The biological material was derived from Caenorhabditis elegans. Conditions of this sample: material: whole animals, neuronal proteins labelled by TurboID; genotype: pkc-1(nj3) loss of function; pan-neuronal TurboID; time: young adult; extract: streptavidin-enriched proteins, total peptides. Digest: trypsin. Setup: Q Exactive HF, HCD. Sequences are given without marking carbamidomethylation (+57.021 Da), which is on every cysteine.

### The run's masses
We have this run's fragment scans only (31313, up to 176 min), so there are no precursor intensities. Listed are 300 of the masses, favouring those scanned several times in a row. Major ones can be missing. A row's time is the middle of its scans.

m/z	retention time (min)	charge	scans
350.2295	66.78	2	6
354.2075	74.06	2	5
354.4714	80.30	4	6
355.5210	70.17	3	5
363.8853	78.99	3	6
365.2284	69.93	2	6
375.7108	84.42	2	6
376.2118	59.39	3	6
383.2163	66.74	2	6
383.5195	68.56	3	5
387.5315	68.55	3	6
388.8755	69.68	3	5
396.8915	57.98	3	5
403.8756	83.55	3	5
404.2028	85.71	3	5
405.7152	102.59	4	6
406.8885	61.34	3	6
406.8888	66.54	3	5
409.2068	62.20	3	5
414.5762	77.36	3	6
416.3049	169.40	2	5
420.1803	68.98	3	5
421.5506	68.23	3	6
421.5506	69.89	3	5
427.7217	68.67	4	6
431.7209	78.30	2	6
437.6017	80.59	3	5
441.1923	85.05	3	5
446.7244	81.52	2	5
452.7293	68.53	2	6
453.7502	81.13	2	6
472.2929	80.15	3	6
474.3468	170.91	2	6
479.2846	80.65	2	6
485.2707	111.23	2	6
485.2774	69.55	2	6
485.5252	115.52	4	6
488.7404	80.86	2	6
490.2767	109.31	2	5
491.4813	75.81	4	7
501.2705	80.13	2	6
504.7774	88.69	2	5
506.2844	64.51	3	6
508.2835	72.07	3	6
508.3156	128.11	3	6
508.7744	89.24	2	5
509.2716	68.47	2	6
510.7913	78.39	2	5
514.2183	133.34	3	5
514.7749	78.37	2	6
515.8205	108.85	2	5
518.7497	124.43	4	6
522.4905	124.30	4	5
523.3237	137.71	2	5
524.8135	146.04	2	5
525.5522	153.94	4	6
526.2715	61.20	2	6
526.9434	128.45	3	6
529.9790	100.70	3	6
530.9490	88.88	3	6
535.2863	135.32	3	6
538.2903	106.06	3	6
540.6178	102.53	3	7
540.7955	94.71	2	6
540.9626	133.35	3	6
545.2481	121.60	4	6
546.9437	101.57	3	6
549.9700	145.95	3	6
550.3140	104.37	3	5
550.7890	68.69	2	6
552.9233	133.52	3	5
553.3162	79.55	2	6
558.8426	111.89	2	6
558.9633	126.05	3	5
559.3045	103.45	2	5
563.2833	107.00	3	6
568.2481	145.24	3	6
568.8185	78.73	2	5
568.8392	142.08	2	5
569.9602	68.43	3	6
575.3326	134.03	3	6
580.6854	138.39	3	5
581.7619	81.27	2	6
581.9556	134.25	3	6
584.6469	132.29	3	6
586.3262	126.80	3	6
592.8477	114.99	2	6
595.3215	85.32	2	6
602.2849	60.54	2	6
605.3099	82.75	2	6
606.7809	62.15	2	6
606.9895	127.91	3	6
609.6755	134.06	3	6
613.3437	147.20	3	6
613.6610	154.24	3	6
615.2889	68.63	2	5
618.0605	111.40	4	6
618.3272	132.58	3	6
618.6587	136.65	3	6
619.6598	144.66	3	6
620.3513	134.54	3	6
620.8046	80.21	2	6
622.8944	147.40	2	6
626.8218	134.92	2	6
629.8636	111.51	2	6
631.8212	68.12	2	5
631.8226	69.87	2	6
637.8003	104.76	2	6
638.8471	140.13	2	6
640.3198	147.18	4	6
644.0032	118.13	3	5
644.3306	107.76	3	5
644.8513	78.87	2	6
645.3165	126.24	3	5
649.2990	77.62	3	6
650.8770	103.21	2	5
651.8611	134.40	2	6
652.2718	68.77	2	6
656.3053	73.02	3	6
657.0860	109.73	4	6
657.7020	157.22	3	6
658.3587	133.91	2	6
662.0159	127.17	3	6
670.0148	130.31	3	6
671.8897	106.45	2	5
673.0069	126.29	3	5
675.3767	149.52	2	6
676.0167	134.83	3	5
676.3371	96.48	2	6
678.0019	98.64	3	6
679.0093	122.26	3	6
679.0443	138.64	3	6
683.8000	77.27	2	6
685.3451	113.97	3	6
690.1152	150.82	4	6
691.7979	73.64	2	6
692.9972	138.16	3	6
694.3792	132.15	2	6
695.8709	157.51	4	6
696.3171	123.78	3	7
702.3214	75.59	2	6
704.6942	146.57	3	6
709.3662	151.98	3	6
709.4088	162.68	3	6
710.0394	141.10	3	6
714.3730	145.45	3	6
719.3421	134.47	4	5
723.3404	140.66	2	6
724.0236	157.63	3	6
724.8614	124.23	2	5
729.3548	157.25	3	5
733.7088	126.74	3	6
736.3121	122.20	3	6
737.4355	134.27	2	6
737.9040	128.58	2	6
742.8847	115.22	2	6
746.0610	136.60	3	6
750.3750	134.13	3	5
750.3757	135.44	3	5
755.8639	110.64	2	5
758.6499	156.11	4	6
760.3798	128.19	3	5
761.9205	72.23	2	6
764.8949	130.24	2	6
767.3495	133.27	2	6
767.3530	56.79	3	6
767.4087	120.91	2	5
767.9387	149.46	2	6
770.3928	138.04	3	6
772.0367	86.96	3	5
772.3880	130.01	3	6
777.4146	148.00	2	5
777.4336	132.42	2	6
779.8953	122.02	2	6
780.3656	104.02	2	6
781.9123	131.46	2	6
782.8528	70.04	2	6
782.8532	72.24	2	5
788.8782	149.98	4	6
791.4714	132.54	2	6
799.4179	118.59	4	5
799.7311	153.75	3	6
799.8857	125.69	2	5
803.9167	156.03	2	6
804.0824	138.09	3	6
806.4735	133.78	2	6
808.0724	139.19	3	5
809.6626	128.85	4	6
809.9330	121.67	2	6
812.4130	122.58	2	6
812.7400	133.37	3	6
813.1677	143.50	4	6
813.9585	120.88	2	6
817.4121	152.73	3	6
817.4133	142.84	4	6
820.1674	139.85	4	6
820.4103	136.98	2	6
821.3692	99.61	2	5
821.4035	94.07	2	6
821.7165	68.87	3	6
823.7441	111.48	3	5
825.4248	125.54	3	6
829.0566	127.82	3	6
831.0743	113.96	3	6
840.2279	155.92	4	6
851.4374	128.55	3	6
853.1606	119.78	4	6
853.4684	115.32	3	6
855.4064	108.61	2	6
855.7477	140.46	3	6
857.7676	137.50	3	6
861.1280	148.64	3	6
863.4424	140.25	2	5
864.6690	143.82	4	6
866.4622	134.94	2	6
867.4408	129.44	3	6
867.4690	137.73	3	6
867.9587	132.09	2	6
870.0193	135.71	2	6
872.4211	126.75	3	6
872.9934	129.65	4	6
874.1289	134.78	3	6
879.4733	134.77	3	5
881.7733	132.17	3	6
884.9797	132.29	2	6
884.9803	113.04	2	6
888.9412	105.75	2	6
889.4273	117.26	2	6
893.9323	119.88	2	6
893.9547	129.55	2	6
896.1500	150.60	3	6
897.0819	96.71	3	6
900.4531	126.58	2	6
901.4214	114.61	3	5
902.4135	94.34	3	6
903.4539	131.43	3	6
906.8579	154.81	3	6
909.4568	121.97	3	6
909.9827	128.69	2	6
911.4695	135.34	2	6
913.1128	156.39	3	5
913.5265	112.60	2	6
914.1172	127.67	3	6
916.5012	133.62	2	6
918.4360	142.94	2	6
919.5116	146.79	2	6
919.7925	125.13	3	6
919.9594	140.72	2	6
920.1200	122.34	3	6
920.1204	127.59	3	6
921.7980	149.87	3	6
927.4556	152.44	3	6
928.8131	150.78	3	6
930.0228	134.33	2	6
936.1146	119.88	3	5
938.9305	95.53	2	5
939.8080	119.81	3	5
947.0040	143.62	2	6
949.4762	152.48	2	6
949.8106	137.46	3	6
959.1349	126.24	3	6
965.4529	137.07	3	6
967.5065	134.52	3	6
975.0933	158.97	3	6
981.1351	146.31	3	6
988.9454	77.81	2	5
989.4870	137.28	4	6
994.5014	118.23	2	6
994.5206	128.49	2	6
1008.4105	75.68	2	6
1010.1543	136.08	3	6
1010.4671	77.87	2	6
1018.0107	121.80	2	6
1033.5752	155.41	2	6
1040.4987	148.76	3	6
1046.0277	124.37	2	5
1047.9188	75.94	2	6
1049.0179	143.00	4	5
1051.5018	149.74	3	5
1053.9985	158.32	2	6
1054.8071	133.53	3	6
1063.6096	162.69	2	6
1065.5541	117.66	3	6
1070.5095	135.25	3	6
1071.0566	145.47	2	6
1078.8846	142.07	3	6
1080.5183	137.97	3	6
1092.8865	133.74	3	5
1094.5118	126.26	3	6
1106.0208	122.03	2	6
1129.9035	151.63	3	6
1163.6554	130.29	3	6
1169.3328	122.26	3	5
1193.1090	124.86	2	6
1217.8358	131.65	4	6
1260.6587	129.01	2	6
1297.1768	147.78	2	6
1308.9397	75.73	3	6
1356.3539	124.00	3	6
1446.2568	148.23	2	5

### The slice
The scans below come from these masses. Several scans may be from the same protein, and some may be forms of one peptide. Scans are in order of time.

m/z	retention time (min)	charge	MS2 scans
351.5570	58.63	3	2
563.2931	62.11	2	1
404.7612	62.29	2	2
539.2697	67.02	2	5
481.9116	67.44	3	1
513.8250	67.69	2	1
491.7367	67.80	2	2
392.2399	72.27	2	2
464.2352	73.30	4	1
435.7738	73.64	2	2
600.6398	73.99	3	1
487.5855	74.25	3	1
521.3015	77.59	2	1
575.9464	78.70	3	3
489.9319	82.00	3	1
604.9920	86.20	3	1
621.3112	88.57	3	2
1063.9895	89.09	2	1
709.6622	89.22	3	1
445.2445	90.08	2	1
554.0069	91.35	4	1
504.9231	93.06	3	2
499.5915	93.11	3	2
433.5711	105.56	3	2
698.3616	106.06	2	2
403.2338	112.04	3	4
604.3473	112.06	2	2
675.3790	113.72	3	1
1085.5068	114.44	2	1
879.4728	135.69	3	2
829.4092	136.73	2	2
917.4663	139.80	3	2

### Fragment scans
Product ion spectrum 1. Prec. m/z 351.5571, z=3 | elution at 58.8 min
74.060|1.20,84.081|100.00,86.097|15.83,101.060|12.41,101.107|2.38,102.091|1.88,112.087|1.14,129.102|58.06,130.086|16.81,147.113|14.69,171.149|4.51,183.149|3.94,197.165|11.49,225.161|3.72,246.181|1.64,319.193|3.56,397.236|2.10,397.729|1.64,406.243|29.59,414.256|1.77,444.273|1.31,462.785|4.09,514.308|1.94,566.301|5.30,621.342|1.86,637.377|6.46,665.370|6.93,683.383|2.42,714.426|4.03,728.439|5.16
Candidate peptides:
#1 KLPNRPTVK | very strong
Protein: Dolichyl-diphosphooligosaccharide--protein glycosyltransferase subunit stt-3 (stt-3, P46975)
Peak assignments:
imm. K-NH3	84.08
y1-H2O	129.10
y7²⁺	406.24
y1-NH3	130.09
imm. L/I	86.10
y1	147.11
int. PNRPTV	665.37
int. PNRPT	566.30
y8²⁺	462.79
y6	714.43
b2-NH3	225.16
a1	101.11
y7-H2O²⁺	397.24
y2	246.18
y7-NH3²⁺	397.73
y1²⁺	74.06
imm. R-NH3	112.09

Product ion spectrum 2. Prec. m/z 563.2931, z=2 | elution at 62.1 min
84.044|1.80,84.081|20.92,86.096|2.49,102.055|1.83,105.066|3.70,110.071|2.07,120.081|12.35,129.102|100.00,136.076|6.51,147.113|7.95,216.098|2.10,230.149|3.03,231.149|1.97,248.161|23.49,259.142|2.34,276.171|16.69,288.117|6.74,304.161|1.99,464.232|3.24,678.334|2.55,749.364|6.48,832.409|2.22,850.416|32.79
Candidate peptides:
#1 FKTADVTDTK | very strong
Protein: ATP-dependent RNA helicase cgh-1 (cgh-1, Q95YF3)
Peak assignments:
y1-H2O	129.10
y8	850.42
y2	248.16
imm. K-NH3	84.08
b2	276.17
imm. F	120.08
y1	147.11
int. TAD	288.12
y7	749.36
y4	464.23
y2-H2O	230.15
y6	678.33
b2-NH3	259.14
y8-H2O	832.41

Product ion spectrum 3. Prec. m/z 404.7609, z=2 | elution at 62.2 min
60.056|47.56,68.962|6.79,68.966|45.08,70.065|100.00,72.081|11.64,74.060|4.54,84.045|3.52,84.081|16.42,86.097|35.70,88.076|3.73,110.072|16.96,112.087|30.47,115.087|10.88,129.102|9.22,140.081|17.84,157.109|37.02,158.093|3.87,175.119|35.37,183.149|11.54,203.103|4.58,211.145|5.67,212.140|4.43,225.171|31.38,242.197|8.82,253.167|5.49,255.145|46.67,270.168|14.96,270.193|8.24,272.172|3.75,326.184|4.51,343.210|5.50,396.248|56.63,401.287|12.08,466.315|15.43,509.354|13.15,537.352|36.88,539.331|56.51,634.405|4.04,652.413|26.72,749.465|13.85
Candidate peptides:
#1 RLPVAPR | very strong
Protein: Large ribosomal subunit protein eL21 (rpl-21, P34334)
Peak assignments:
imm. P	70.07
precursor-NH3²⁺	396.25
y5	539.33
y2-NH3	255.15
y1-H2O	157.11
b5	537.35
imm. L/I	86.10
y1	175.12
imm. R-NH3	112.09
y6	652.41
b4	466.32
y5²⁺	270.17
a5	509.35
imm. V	72.08
int. LP-CO	183.15
a2	242.20
b2	270.19
int. LP	211.15
y3	343.21
b2-NH3	253.17
y3-NH3	326.18
b6	634.41
y1-NH3	158.09
y2	272.17

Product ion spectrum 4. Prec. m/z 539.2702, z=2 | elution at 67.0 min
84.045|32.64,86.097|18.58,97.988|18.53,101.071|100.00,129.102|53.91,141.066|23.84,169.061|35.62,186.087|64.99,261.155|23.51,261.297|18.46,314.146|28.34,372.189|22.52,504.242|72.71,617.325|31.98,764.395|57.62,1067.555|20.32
Candidate peptides: unidentified

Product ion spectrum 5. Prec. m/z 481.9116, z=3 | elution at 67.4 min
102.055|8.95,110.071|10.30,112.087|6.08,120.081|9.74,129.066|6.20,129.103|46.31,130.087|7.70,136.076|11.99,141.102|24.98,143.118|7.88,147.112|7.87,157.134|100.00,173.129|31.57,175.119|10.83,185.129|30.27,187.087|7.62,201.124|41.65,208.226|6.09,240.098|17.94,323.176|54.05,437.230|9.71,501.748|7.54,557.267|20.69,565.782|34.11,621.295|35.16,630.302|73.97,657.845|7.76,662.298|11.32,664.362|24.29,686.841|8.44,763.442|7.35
Candidate peptides:
#1 AIEQELDGEQRR | very strong
Protein: Myosin-3 (myo-3, P12844)
Peak assignments:
a2	157.13
y10²⁺	630.30
y5²⁺	323.18
y10-H2O²⁺	621.30
y9²⁺	565.78
b2	185.13
y9-NH3²⁺	557.27
y1	175.12
y7²⁺	437.23
imm. E	102.06
y11²⁺	686.84
y8²⁺	501.75
imm. R-NH3	112.09

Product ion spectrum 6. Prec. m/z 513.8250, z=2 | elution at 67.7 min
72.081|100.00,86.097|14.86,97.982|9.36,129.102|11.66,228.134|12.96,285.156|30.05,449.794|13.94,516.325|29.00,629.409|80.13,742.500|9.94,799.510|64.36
Candidate peptides:
#1 GAVGIIVNKR | very strong
Protein: Large ribosomal subunit protein eL21 (rpl-21, P34334)
Peak assignments:
imm. V	72.08
y5	629.41
y7	799.51
b4	285.16
y4	516.33
imm. L/I	86.10
y8²⁺	449.79
b3	228.13
y6	742.50

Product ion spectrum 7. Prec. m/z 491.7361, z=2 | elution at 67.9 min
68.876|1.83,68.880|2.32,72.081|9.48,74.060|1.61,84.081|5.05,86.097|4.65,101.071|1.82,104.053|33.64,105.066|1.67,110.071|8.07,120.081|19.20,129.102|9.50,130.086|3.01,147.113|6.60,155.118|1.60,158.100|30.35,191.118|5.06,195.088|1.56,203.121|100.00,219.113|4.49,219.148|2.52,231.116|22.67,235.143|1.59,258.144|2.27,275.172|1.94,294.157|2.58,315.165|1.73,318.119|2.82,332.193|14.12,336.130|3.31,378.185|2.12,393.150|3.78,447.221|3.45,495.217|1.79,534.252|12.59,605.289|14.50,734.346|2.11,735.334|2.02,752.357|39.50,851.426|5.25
Candidate peptides:
#1 MVFASDGQK | very strong
Protein: ADP/ATP translocase (ant-1.1, O45865)
Peak assignments:
a2	203.12
y7	752.36
imm. M	104.05
b2	231.12
imm. F	120.08
y6	605.29
y3	332.19
y5	534.25
y1-H2O	129.10
imm. V	72.08
y1	147.11
y8	851.43
int. FA-CO	191.12
imm. K-NH3	84.08
int. FA	219.11
y4	447.22
y1-NH3	130.09
y2-NH3	258.14
b3	378.19
y7-H2O	734.35
y7-NH3	735.33
y2	275.17
imm. Q	101.07
y3-NH3	315.17

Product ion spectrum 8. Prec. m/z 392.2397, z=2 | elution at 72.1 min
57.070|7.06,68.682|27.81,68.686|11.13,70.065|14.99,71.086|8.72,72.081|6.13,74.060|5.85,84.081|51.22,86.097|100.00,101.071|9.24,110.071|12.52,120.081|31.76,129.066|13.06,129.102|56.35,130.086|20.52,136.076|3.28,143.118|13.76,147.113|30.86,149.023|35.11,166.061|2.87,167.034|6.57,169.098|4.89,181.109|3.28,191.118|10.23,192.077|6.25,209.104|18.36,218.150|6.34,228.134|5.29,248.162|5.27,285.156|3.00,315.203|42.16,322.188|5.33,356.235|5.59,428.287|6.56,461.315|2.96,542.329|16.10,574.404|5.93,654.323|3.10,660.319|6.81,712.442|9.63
Candidate peptides:
#1 AGLNLPAK | very strong
Protein: ATP-dependent RNA helicase cgh-1 (cgh-1, Q95YF3)
Peak assignments:
imm. L/I	86.10
y1-H2O	129.10
imm. K-NH3	84.08
y3	315.20
y1	147.11
y1-NH3	130.09
y5	542.33
imm. P	70.07
b2	129.07
y7	712.44
a2	101.07
y4	428.29
y2	218.15
int. LN	228.13
int. PA	169.10
int. GLN	285.16

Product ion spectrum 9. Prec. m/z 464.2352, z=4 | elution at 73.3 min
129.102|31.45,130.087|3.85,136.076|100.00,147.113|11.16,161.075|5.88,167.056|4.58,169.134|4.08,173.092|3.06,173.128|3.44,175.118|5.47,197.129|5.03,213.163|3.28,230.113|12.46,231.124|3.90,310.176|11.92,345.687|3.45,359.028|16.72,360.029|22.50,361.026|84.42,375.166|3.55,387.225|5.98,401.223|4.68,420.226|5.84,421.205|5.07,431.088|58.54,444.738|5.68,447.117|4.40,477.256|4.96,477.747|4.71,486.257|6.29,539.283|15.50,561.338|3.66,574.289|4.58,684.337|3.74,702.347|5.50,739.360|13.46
Candidate peptides:
#1 KHGVEHLSTYYTQYK | strong
Protein: Large ribosomal subunit protein eL21 (rpl-21, P34334)
Peak assignments:
imm. Y	136.08
y1-H2O	129.10
y4	539.28
y2	310.18
y1	147.11
b9-H2O²⁺	486.26
y3-H2O	420.23
b8²⁺	444.74
y5	702.35
y3-NH3	421.21
b7²⁺	401.22
y1-NH3	130.09
y5-H2O	684.34

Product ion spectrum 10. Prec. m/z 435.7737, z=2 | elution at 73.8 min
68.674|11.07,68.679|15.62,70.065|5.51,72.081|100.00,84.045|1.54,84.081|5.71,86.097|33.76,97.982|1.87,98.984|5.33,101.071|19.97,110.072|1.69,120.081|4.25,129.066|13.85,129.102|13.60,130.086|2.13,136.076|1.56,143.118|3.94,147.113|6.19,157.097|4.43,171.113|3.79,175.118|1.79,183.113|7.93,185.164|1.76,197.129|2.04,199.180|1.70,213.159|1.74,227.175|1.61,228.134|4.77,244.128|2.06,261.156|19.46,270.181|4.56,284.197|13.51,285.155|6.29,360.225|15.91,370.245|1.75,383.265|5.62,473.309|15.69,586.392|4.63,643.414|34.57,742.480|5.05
Relative to scan 6, the neutral mass is about 156.10 Da lighter. The peaks in common include that scan's b3 and b4. Shifted by that mass: scan 6's y4 to 360.23 (y3 here), y5 to 473.31 (y4 here), y6 to 586.39 (y5 here), y7 to 643.41 (y6 here).
Candidate peptides:
#1 GAVGIIVNK | very strong
Protein: Large ribosomal subunit protein eL21 (rpl-21, P34334)
Peak assignments:
imm. V	72.08
y6	643.41
imm. L/I	86.10
a2	101.07
y2	261.16
y3	360.23
y4	473.31
b2	129.07
y1-H2O	129.10
int. GII	284.20
b4	285.16
y1	147.11
imm. K-NH3	84.08
int. VGII	383.27
y7	742.48
b3	228.13
y5	586.39
int. VGI	270.18
int. VG	157.10
int. AV-CO	143.12
int. AV	171.11
y1-NH3	130.09
y2-NH3	244.13
int. IV-CO	185.16
int. IV	213.16
int. II-CO	199.18
int. II	227.18

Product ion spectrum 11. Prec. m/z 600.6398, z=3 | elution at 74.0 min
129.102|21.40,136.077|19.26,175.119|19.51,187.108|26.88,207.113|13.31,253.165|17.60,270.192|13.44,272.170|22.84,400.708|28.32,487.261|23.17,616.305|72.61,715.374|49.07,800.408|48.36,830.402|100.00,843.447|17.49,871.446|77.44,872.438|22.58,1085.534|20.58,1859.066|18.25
Candidate peptides:
#1 IRPASSMGAVDVESQPR | very strong
Protein: Major facilitator superfamily (MFS) profile domain-containing protein (mct-6, O17328)
Peak assignments:
y7	830.40
b9	871.45
y5	616.31
y6	715.37
b8	800.41
b8²⁺	400.71
y4	487.26
y2	272.17
b11	1085.53
y1	175.12
b2-NH3	253.17
a9	843.45
b2	270.19

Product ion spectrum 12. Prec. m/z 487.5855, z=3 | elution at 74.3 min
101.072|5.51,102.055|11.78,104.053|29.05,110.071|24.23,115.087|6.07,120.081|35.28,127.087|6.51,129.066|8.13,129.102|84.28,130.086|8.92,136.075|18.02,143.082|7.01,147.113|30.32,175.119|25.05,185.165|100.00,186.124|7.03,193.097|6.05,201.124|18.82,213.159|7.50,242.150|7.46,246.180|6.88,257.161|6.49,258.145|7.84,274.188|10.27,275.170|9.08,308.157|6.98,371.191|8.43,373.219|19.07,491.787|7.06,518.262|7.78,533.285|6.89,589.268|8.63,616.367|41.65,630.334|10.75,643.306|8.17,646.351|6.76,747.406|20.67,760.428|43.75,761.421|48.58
Candidate peptides:
#1 AGKEQEAMGELAVK | very strong
Protein: Myosin-3 (myo-3, P12844)
Peak assignments:
y1-H2O	129.10
y6	616.37
b3-H2O²⁺	120.08
y1	147.11
imm. M	104.05
y7	747.41
imm. E	102.06
y1-NH3	130.09
int. GELA	371.19
b6	643.31
b2	129.07
y2	246.18
b3	257.16
a2	101.07

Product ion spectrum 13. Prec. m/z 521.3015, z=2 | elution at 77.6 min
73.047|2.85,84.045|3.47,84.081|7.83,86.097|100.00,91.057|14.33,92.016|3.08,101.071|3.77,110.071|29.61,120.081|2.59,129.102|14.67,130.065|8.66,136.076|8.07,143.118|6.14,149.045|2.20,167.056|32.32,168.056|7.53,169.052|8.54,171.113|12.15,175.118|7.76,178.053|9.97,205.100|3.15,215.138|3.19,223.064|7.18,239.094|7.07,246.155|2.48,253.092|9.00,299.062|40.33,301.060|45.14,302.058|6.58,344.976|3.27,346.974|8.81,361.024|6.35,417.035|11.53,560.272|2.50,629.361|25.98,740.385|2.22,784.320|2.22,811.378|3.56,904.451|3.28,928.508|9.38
Candidate peptides:
#1 IGLEPIQGSK | weak
Protein: Major facilitator superfamily (MFS) profile domain-containing protein (mct-6, O17328), if the peptide is right
Peak assignments:
imm. L/I	86.10
y6	629.36
y1-H2O	129.10
b2	171.11
y9	928.51
imm. K-NH3	84.08
a2	143.12
imm. Q	101.07
imm. E-H2O	84.05
y7-H2O	740.39

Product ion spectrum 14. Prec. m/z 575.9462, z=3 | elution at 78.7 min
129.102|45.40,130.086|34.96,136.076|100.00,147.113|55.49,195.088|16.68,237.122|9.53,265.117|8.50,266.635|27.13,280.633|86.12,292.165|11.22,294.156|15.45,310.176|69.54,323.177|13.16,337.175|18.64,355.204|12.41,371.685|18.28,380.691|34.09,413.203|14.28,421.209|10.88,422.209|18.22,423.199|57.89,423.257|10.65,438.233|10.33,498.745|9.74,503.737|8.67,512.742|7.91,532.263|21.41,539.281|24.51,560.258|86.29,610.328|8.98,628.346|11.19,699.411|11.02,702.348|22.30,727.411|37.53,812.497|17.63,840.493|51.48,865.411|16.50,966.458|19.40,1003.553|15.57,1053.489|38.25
Relative to scan 9, this peptide measures about 128.09 Da lighter. Shared peaks include scan 9's y1, y2, y4 and y5. Moved by the same mass, divided by the ion's charge: scan 9's b7²⁺ to 337.18 (b6²⁺ here), b8²⁺ to 380.69 (b7²⁺ here).
Candidate peptides:
#1 HGVEHLSTYYTQYK | very strong
Protein: Large ribosomal subunit protein eL21 (rpl-21, P34334)
Peak assignments:
imm. Y	136.08
b5	560.26
b5²⁺	280.63
y2	310.18
b4	423.20
y1	147.11
y1-H2O	129.10
y8	1053.49
y1-NH3	130.09
b7²⁺	380.69
y4	539.28
y5	702.35
a5	532.26
y7	966.46
b6²⁺	337.18
b7-H2O²⁺	371.69
b8-H2O²⁺	422.21
b2	195.09
y6	865.41
b3	294.16
y2-H2O	292.17
y3-NH3	421.21
y3	438.23
int. TY-CO	237.12
b9-H2O²⁺	503.74
int. TY	265.12
b9²⁺	512.74
Likely interfering peptide: RAGEITVLYK/2 at m/z 575.34, with y3 423.26, b6 628.35, b7 727.41, b8 840.49, b9 1003.55

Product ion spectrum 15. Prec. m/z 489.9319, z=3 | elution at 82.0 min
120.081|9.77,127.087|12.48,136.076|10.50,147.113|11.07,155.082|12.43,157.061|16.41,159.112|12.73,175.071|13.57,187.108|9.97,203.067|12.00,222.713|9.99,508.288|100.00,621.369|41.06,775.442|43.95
Candidate peptides: none found

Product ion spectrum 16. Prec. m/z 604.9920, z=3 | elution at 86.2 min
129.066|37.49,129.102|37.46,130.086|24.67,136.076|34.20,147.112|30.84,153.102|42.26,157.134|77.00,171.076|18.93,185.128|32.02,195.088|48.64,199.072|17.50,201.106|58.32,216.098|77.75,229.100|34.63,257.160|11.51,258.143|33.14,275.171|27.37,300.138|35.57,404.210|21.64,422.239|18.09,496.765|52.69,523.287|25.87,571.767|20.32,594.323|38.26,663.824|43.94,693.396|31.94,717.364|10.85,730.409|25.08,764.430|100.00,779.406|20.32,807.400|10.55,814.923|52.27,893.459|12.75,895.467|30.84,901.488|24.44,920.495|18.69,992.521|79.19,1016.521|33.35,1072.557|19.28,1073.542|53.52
Candidate peptides:
#1 ALAHREELYNEVLQK | very strong
Protein: J domain-containing protein (dnj-16, C1P627)
Peak assignments:
a2	157.13
y13²⁺	814.92
b11²⁺	663.82
y1-H2O	129.10
imm. Y	136.08
y2-NH3	258.14
b2	185.13
y1	147.11
y2	275.17
y6	730.41
y1-NH3	130.09
b7²⁺	404.21
y12²⁺	779.41
b8	920.50
y2-H2O	257.16
Likely interfering peptide: TNPMAVATFQK/2 at m/z 604.31, with b2 216.10, y3 422.24, y4 523.29, y5 594.32, y6 693.40, y7 764.43, y8 895.47, y9 992.52

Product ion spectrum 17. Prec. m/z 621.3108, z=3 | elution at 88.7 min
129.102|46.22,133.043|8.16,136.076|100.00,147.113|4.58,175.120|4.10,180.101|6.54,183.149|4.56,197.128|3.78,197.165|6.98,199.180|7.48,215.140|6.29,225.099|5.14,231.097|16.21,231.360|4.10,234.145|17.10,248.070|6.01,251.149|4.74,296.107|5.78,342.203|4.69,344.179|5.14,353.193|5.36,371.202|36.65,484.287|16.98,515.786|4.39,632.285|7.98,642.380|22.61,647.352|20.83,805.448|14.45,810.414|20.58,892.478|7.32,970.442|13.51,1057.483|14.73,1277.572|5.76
Candidate peptides:
#1 KITEIGYSCYYIHSK | very strong
Protein: ATP-dependent RNA helicase cgh-1 (cgh-1, Q95YF3)
Peak assignments:
imm. Y	136.08
y1-H2O	129.10
y3	371.20
b6	642.38
y5	647.35
y6	810.41
y2	234.15
y4	484.29
int. TE	231.10
y8	1057.48
b7	805.45
y7	970.44
imm. C(cam)	133.04
b8	892.48
int. IT	215.14
int. SC	248.07
y10	1277.57
y3-H2O	353.19
int. HS	225.10
int. IH	251.15
y1	147.11
int. IT-H2O	197.13

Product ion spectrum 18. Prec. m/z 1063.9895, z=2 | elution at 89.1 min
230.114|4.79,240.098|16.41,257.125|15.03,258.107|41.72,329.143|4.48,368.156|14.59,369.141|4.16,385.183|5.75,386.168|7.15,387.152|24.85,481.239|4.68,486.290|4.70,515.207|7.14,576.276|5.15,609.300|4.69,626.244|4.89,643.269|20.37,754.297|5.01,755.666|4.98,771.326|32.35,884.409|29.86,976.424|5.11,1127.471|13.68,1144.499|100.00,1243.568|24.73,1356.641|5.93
Candidate peptides:
#1 (+42.01)-SGAEQQQIVPANNGDENWK | very strong
Protein: ATP-dependent RNA helicase cgh-1 (cgh-1, Q95YF3)
Peak assignments:
y10	1144.50
b3	258.11
b7	771.33
b8	884.41
b4	387.15
y11	1243.57
b6	643.27
b3-H2O	240.10
int. QQ	257.13
int. EQQ-H2O	368.16
y10-NH3	1127.47
int. EQQ	386.17
b5	515.21
y12	1356.64
int. QQQ	385.18
y4	576.28
y8	976.42
b7-NH3	754.30
b6-NH3	626.24
a3	230.11
int. AEQ	329.14
b4-H2O	369.14

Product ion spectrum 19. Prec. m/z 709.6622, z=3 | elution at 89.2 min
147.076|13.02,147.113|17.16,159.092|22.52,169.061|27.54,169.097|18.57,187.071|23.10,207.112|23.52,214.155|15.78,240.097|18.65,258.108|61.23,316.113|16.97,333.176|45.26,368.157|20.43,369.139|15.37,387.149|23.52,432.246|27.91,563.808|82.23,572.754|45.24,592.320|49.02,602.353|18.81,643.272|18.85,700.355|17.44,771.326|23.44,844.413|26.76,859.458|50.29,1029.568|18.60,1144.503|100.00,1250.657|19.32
The same neutral mass as scan 18, at another charge and at about the same time. The peaks in common include that scan's b3, b4, b6, b7 and y10.
Candidate peptides:
#1 (+42.01)-SGAEQQQIVPANNGDENWK | strong
Protein: ATP-dependent RNA helicase cgh-1 (cgh-1, Q95YF3)
Peak assignments:
y10	1144.50
b3	258.11
y10²⁺	572.75
b2-H2O	169.06
b4	387.15
b7	771.33
b2	187.07
imm. W	159.09
b6	643.27
b3-H2O	240.10
int. PA	169.10
y1	147.11
b4-H2O	369.14

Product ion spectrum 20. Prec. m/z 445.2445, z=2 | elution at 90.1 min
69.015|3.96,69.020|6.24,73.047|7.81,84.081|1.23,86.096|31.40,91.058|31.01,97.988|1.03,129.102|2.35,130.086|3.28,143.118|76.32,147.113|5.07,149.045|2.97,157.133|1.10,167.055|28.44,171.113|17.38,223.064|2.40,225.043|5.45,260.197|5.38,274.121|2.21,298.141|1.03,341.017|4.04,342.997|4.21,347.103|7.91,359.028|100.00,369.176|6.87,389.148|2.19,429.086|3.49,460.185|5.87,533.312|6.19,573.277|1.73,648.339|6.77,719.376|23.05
Candidate peptides:
#1 GLADCLIK | very strong
Protein: ADP/ATP translocase (ant-1.1, O45865)
Peak assignments:
a2	143.12
imm. L/I	86.10
y6	719.38
b2	171.11
int. ADC	347.10
y5	648.34
y4	533.31
int. LADC	460.19
y2	260.20
y1	147.11
y1-NH3	130.09
y1-H2O	129.10
int. CL	274.12
int. DCL	389.15
imm. K-NH3	84.08

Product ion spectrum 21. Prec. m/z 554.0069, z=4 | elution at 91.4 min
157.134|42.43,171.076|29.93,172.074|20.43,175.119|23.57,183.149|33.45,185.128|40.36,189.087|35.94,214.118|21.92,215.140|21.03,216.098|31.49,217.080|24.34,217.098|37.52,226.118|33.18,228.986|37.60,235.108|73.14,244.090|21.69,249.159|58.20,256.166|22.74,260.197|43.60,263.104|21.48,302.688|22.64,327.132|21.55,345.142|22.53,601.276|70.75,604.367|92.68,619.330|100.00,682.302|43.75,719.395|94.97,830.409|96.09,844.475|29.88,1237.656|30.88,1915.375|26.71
Candidate peptides:
#1 FDTNEFKYDGNYDTDKIK | weak
Protein: Protein disulfide-isomerase (pdi-3, G5ED07), if the peptide is right
Peak assignments:
y6	719.40
y5	604.37
a2	235.11
y2	260.20
y5²⁺	302.69
int. TNE	345.14
int. TNE-H2O	327.13
b2	263.10

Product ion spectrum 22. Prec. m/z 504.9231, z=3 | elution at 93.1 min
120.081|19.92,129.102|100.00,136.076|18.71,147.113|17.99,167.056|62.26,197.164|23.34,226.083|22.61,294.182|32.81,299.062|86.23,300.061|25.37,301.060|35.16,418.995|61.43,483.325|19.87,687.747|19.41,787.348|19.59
Candidate peptides:
#1 KIIQNEGM(+15.99)SAMFK | weak
#2 KIIQNEGMSAM(+15.99)FK | very weak
The peaks do not settle the modification site.
Protein: ADP/ATP translocase (ant-1.1, O45865)
Peak assignments, taking the likeliest candidate:
y1-H2O	129.10
y2	294.18
imm. F	120.08
b4	483.33
y7	787.35
y1	147.11

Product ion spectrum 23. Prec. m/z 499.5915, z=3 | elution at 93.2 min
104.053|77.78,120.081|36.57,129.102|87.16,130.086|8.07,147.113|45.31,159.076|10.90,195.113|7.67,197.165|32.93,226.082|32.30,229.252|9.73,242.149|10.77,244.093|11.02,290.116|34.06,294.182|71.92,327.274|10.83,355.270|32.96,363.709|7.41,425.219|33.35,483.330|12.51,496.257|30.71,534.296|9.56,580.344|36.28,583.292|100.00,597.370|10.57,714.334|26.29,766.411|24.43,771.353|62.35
Candidate peptides:
#1 KIIQNEGMSAMFK | very strong
Protein: ADP/ATP translocase (ant-1.1, O45865)
Peak assignments:
y5	583.29
y1-H2O	129.10
imm. M	104.05
y2	294.18
y7	771.35
y1	147.11
imm. F	120.08
b5-NH3	580.34
int. MSA	290.12
y3	425.22
b3	355.27
int. NE-H2O	226.08
y4	496.26
y6	714.33
b7-NH3	766.41
b4	483.33
int. NE	244.09
int. SA	159.08
a3	327.27
int. IQ	242.15
b5	597.37
y1-NH3	130.09
b6²⁺	363.71

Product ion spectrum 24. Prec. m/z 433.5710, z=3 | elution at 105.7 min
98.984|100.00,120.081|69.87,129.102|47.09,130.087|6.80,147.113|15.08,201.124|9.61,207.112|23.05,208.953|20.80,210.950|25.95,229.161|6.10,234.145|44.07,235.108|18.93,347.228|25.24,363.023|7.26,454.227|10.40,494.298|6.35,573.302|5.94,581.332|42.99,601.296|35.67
Candidate peptides:
#1 EVKDFVSFISK | very strong
Protein: Protein disulfide-isomerase (pdi-3, G5ED07)
Peak assignments:
imm. F	120.08
y1-H2O	129.10
y2	234.15
y5	581.33
b5-H2O	601.30
y3	347.23
int. SF-CO	207.11
int. SF	235.11
y1	147.11
b4-H2O	454.23
a2	201.12
y1-NH3	130.09
y4	494.30

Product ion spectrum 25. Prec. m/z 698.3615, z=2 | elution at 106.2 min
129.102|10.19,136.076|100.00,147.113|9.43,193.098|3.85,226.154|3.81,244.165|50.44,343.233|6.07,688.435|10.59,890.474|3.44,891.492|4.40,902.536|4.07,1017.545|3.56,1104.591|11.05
Candidate peptides:
#1 AGYSDDVVVFVPK | very strong
Protein: Protein disulfide-isomerase (pdi-3, G5ED07)
Peak assignments:
imm. Y	136.08
y2	244.17
y10	1104.59
y6	688.44
y1-H2O	129.10
y1	147.11
y3	343.23
y8	902.54
y2-H2O	226.15

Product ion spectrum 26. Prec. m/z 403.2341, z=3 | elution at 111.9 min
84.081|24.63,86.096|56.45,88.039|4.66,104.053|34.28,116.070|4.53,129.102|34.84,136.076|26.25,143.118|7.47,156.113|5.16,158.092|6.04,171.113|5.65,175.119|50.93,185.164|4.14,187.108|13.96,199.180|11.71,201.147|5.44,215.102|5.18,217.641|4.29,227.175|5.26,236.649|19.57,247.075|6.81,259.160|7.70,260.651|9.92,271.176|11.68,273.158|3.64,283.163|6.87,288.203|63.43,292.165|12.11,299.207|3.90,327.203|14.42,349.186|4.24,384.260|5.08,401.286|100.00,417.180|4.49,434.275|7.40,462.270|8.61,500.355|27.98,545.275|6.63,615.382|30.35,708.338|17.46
Candidate peptides:
#1 YKGIMDVLIR | very strong
Protein: ADP/ATP translocase (ant-1.1, O45865)
Peak assignments:
y3	401.29
y2	288.20
imm. L/I	86.10
y1	175.12
imm. M	104.05
y5	615.38
y4	500.36
imm. Y	136.08
imm. K-NH3	84.08
b6	708.34
int. DV-CO	187.11
b2	292.17
int. LI-CO	199.18
y2-NH3	271.18
b4	462.27
int. GI-CO	143.12
a4	434.28
int. MD	247.08
y1-NH3	158.09
int. GI	171.11
y3²⁺	201.15
int. LI	227.18
int. DV	215.10
y3-NH3	384.26
imm. D	88.04
int. GIMD	417.18
b3	349.19
int. KGI	299.21

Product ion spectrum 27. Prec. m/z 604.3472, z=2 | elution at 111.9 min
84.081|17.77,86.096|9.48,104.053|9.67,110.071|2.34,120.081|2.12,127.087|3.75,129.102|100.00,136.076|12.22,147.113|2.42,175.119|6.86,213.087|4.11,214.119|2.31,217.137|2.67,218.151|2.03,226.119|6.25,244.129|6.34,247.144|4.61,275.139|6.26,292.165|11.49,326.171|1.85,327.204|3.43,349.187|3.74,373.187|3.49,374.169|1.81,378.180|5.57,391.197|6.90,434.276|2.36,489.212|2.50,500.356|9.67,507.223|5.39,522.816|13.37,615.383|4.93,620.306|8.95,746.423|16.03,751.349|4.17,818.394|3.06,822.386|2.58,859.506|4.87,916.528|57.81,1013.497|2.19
Same neutral mass as scan 26, in a different charge state and at about the same time. Shared peaks include scan 26's b2, b3, y1, y4 and y5.
Candidate peptides:
#1 YKGIMDVLIR | very strong
Protein: ADP/ATP translocase (ant-1.1, O45865)
Peak assignments:
y8	916.53
imm. K-NH3	84.08
y6	746.42
y9²⁺	522.82
imm. Y	136.08
b2	292.17
imm. M	104.05
y4	500.36
imm. L/I	86.10
y1	175.12
b2-NH3	275.14
y5	615.38
y7	859.51
b3	349.19

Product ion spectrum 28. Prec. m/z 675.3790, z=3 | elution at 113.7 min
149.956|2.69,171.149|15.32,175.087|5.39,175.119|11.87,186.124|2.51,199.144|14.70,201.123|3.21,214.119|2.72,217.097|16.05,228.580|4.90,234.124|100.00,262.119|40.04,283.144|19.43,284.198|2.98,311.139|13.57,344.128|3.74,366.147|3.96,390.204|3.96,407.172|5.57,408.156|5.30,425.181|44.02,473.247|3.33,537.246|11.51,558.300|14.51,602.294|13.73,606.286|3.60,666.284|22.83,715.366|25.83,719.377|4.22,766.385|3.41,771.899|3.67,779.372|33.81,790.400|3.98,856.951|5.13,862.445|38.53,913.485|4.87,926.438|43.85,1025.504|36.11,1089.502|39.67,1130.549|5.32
Candidate peptides:
#1 VVLGLLDLASNNEKPGTQR | strong
Protein: WD_REPEATS_REGION domain-containing protein (rbc-2, Q9BL05)
Peak assignments:
y9-H2O	1025.50
a2	171.15
b2	199.14
y5	558.30
y1	175.12
y10	1130.55
y16²⁺	856.95
y17²⁺	913.49
y14²⁺	771.90
int. LGL	284.20
Likely interfering peptide: NFYFLEM(+15.99)NTR/2 at m/z 675.81, with b2 262.12, b3 425.18, y4 537.25, y5 666.28, y6 779.37, y7 926.44, y8 1089.50

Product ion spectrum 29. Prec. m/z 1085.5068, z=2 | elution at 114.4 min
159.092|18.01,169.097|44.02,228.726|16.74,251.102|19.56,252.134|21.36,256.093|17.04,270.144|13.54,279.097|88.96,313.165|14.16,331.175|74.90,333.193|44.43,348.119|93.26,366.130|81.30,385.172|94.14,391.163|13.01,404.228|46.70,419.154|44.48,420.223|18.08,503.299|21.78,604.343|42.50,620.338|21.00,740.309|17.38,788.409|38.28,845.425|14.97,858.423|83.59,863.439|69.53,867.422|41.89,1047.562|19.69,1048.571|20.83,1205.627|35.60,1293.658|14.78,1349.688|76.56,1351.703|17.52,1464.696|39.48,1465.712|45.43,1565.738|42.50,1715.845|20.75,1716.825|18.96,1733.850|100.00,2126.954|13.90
Candidate peptides: unassigned

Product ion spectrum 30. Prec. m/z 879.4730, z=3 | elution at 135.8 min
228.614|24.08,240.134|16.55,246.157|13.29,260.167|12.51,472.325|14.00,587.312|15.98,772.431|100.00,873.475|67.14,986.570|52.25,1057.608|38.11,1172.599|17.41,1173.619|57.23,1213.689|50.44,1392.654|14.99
Candidate peptides:
#1 GWEKPSPIQEASIGVALTGQDILAR | strong
Protein: ATP-dependent RNA helicase cgh-1 (cgh-1, Q95YF3)
Peak assignments:
y7	772.43
y8	873.48
y9	986.57
y12	1213.69
y10	1057.61
y4	472.33
y2	246.16

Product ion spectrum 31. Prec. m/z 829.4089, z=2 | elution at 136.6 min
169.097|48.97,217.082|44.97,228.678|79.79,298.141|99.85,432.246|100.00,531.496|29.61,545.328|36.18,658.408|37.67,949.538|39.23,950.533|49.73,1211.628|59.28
Candidate peptides:
#1 VSEMDFYQLLGVEK | strong
Protein: J domain-containing protein (dnj-16, C1P627)
Peak assignments:
y4	432.25
b3-H2O	298.14
y10	1211.63
b2-H2O	169.10
int. SE	217.08
y8	949.54
y6	658.41
y5	545.33

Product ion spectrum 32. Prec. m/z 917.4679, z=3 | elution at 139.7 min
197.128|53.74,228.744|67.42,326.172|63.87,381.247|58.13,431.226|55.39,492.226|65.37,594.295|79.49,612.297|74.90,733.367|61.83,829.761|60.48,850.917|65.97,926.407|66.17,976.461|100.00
Candidate peptides:
#1 YSITFLPVEPSAVEQLNEIQDTEK | weak
Protein: J domain-containing protein (dnj-16, C1P627), if the peptide is right
Peak assignments:
y8	976.46
b5-H2O	594.30
b5	612.30
y15²⁺	850.92
y4	492.23
y6	733.37
int. PV	197.13

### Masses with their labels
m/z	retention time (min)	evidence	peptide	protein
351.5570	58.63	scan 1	KLPNRPTVK	stt-3
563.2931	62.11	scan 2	FKTADVTDTK	cgh-1
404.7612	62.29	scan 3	RLPVAPR	rpl-21
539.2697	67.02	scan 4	unknown	-
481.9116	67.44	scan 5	AIEQELDGEQRR	myo-3
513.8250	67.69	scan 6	GAVGIIVNKR	rpl-21
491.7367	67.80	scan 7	MVFASDGQK	ant-1.1
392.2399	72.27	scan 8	AGLNLPAK	cgh-1
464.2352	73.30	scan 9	KHGVEHLSTYYTQYK	rpl-21
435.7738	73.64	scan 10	GAVGIIVNK	rpl-21
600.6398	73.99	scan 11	IRPASSMGAVDVESQPR	mct-6
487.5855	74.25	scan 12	AGKEQEAMGELAVK	myo-3
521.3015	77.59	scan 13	IGLEPIQGSK (uncertain)	mct-6, if the peptide is right
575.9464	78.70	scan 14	HGVEHLSTYYTQYK	rpl-21
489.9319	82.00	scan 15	unknown	-
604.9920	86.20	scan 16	ALAHREELYNEVLQK	dnj-16
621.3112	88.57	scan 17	KITEIGYSCYYIHSK	cgh-1
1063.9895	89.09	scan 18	(+42.01)-SGAEQQQIVPANNGDENWK	cgh-1
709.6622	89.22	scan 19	(+42.01)-SGAEQQQIVPANNGDENWK	cgh-1
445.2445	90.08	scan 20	GLADCLIK	ant-1.1
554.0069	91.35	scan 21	FDTNEFKYDGNYDTDKIK (uncertain)	pdi-3, if the peptide is right
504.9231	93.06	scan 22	KIIQNEGM(+15.99)SAMFK (site uncertain)	ant-1.1
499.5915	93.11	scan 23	KIIQNEGMSAMFK	ant-1.1
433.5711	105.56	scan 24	EVKDFVSFISK	pdi-3
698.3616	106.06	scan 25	AGYSDDVVVFVPK	pdi-3
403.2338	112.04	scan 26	YKGIMDVLIR	ant-1.1
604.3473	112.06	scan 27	YKGIMDVLIR	ant-1.1
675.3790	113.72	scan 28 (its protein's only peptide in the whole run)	VVLGLLDLASNNEKPGTQR	rbc-2 (rests on one peptide)
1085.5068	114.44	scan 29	unknown	-
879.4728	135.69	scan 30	GWEKPSPIQEASIGVALTGQDILAR	cgh-1
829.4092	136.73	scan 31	VSEMDFYQLLGVEK	dnj-16
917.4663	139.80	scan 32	YSITFLPVEPSAVEQLNEIQDTEK (uncertain)	dnj-16, if the peptide is right

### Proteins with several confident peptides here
- Scans 2, 8, 17, 18, 19 and 30: 5 peptides of ATP-dependent RNA helicase cgh-1 (cgh-1, Q95YF3). These scans cover residues 2-28, 32-41, 62-86 and 299-313 of its 430 residues.
- Scans 3, 6, 9, 10 and 14: 5 peptides of Large ribosomal subunit protein eL21 (rpl-21, P34334). These scans cover residues 21-35, 70-79 and 131-137 of its 161 residues.
- Scans 5 and 12: 2 peptides of Myosin-3 (myo-3, P12844). These scans cover residues 855-868 and 1834-1845 of its 1969 residues.
- Scans 7, 20, 22, 23, 26 and 27: 4 peptides of ADP/ATP translocase (ant-1.1, O45865). These scans cover residues 55-64, 159-166, 203-211 and 262-274 of its 300 residues.
- Scans 16 and 31: 2 peptides of J domain-containing protein (dnj-16, C1P627). These scans cover residues 30-43 and 358-372 of its 395 residues. Scan 32 may belong here too.
- Scans 24 and 25: 2 peptides of Protein disulfide-isomerase (pdi-3, G5ED07). These scans cover residues 190-202 and 457-467 of its 488 residues. Scan 21 may belong here too.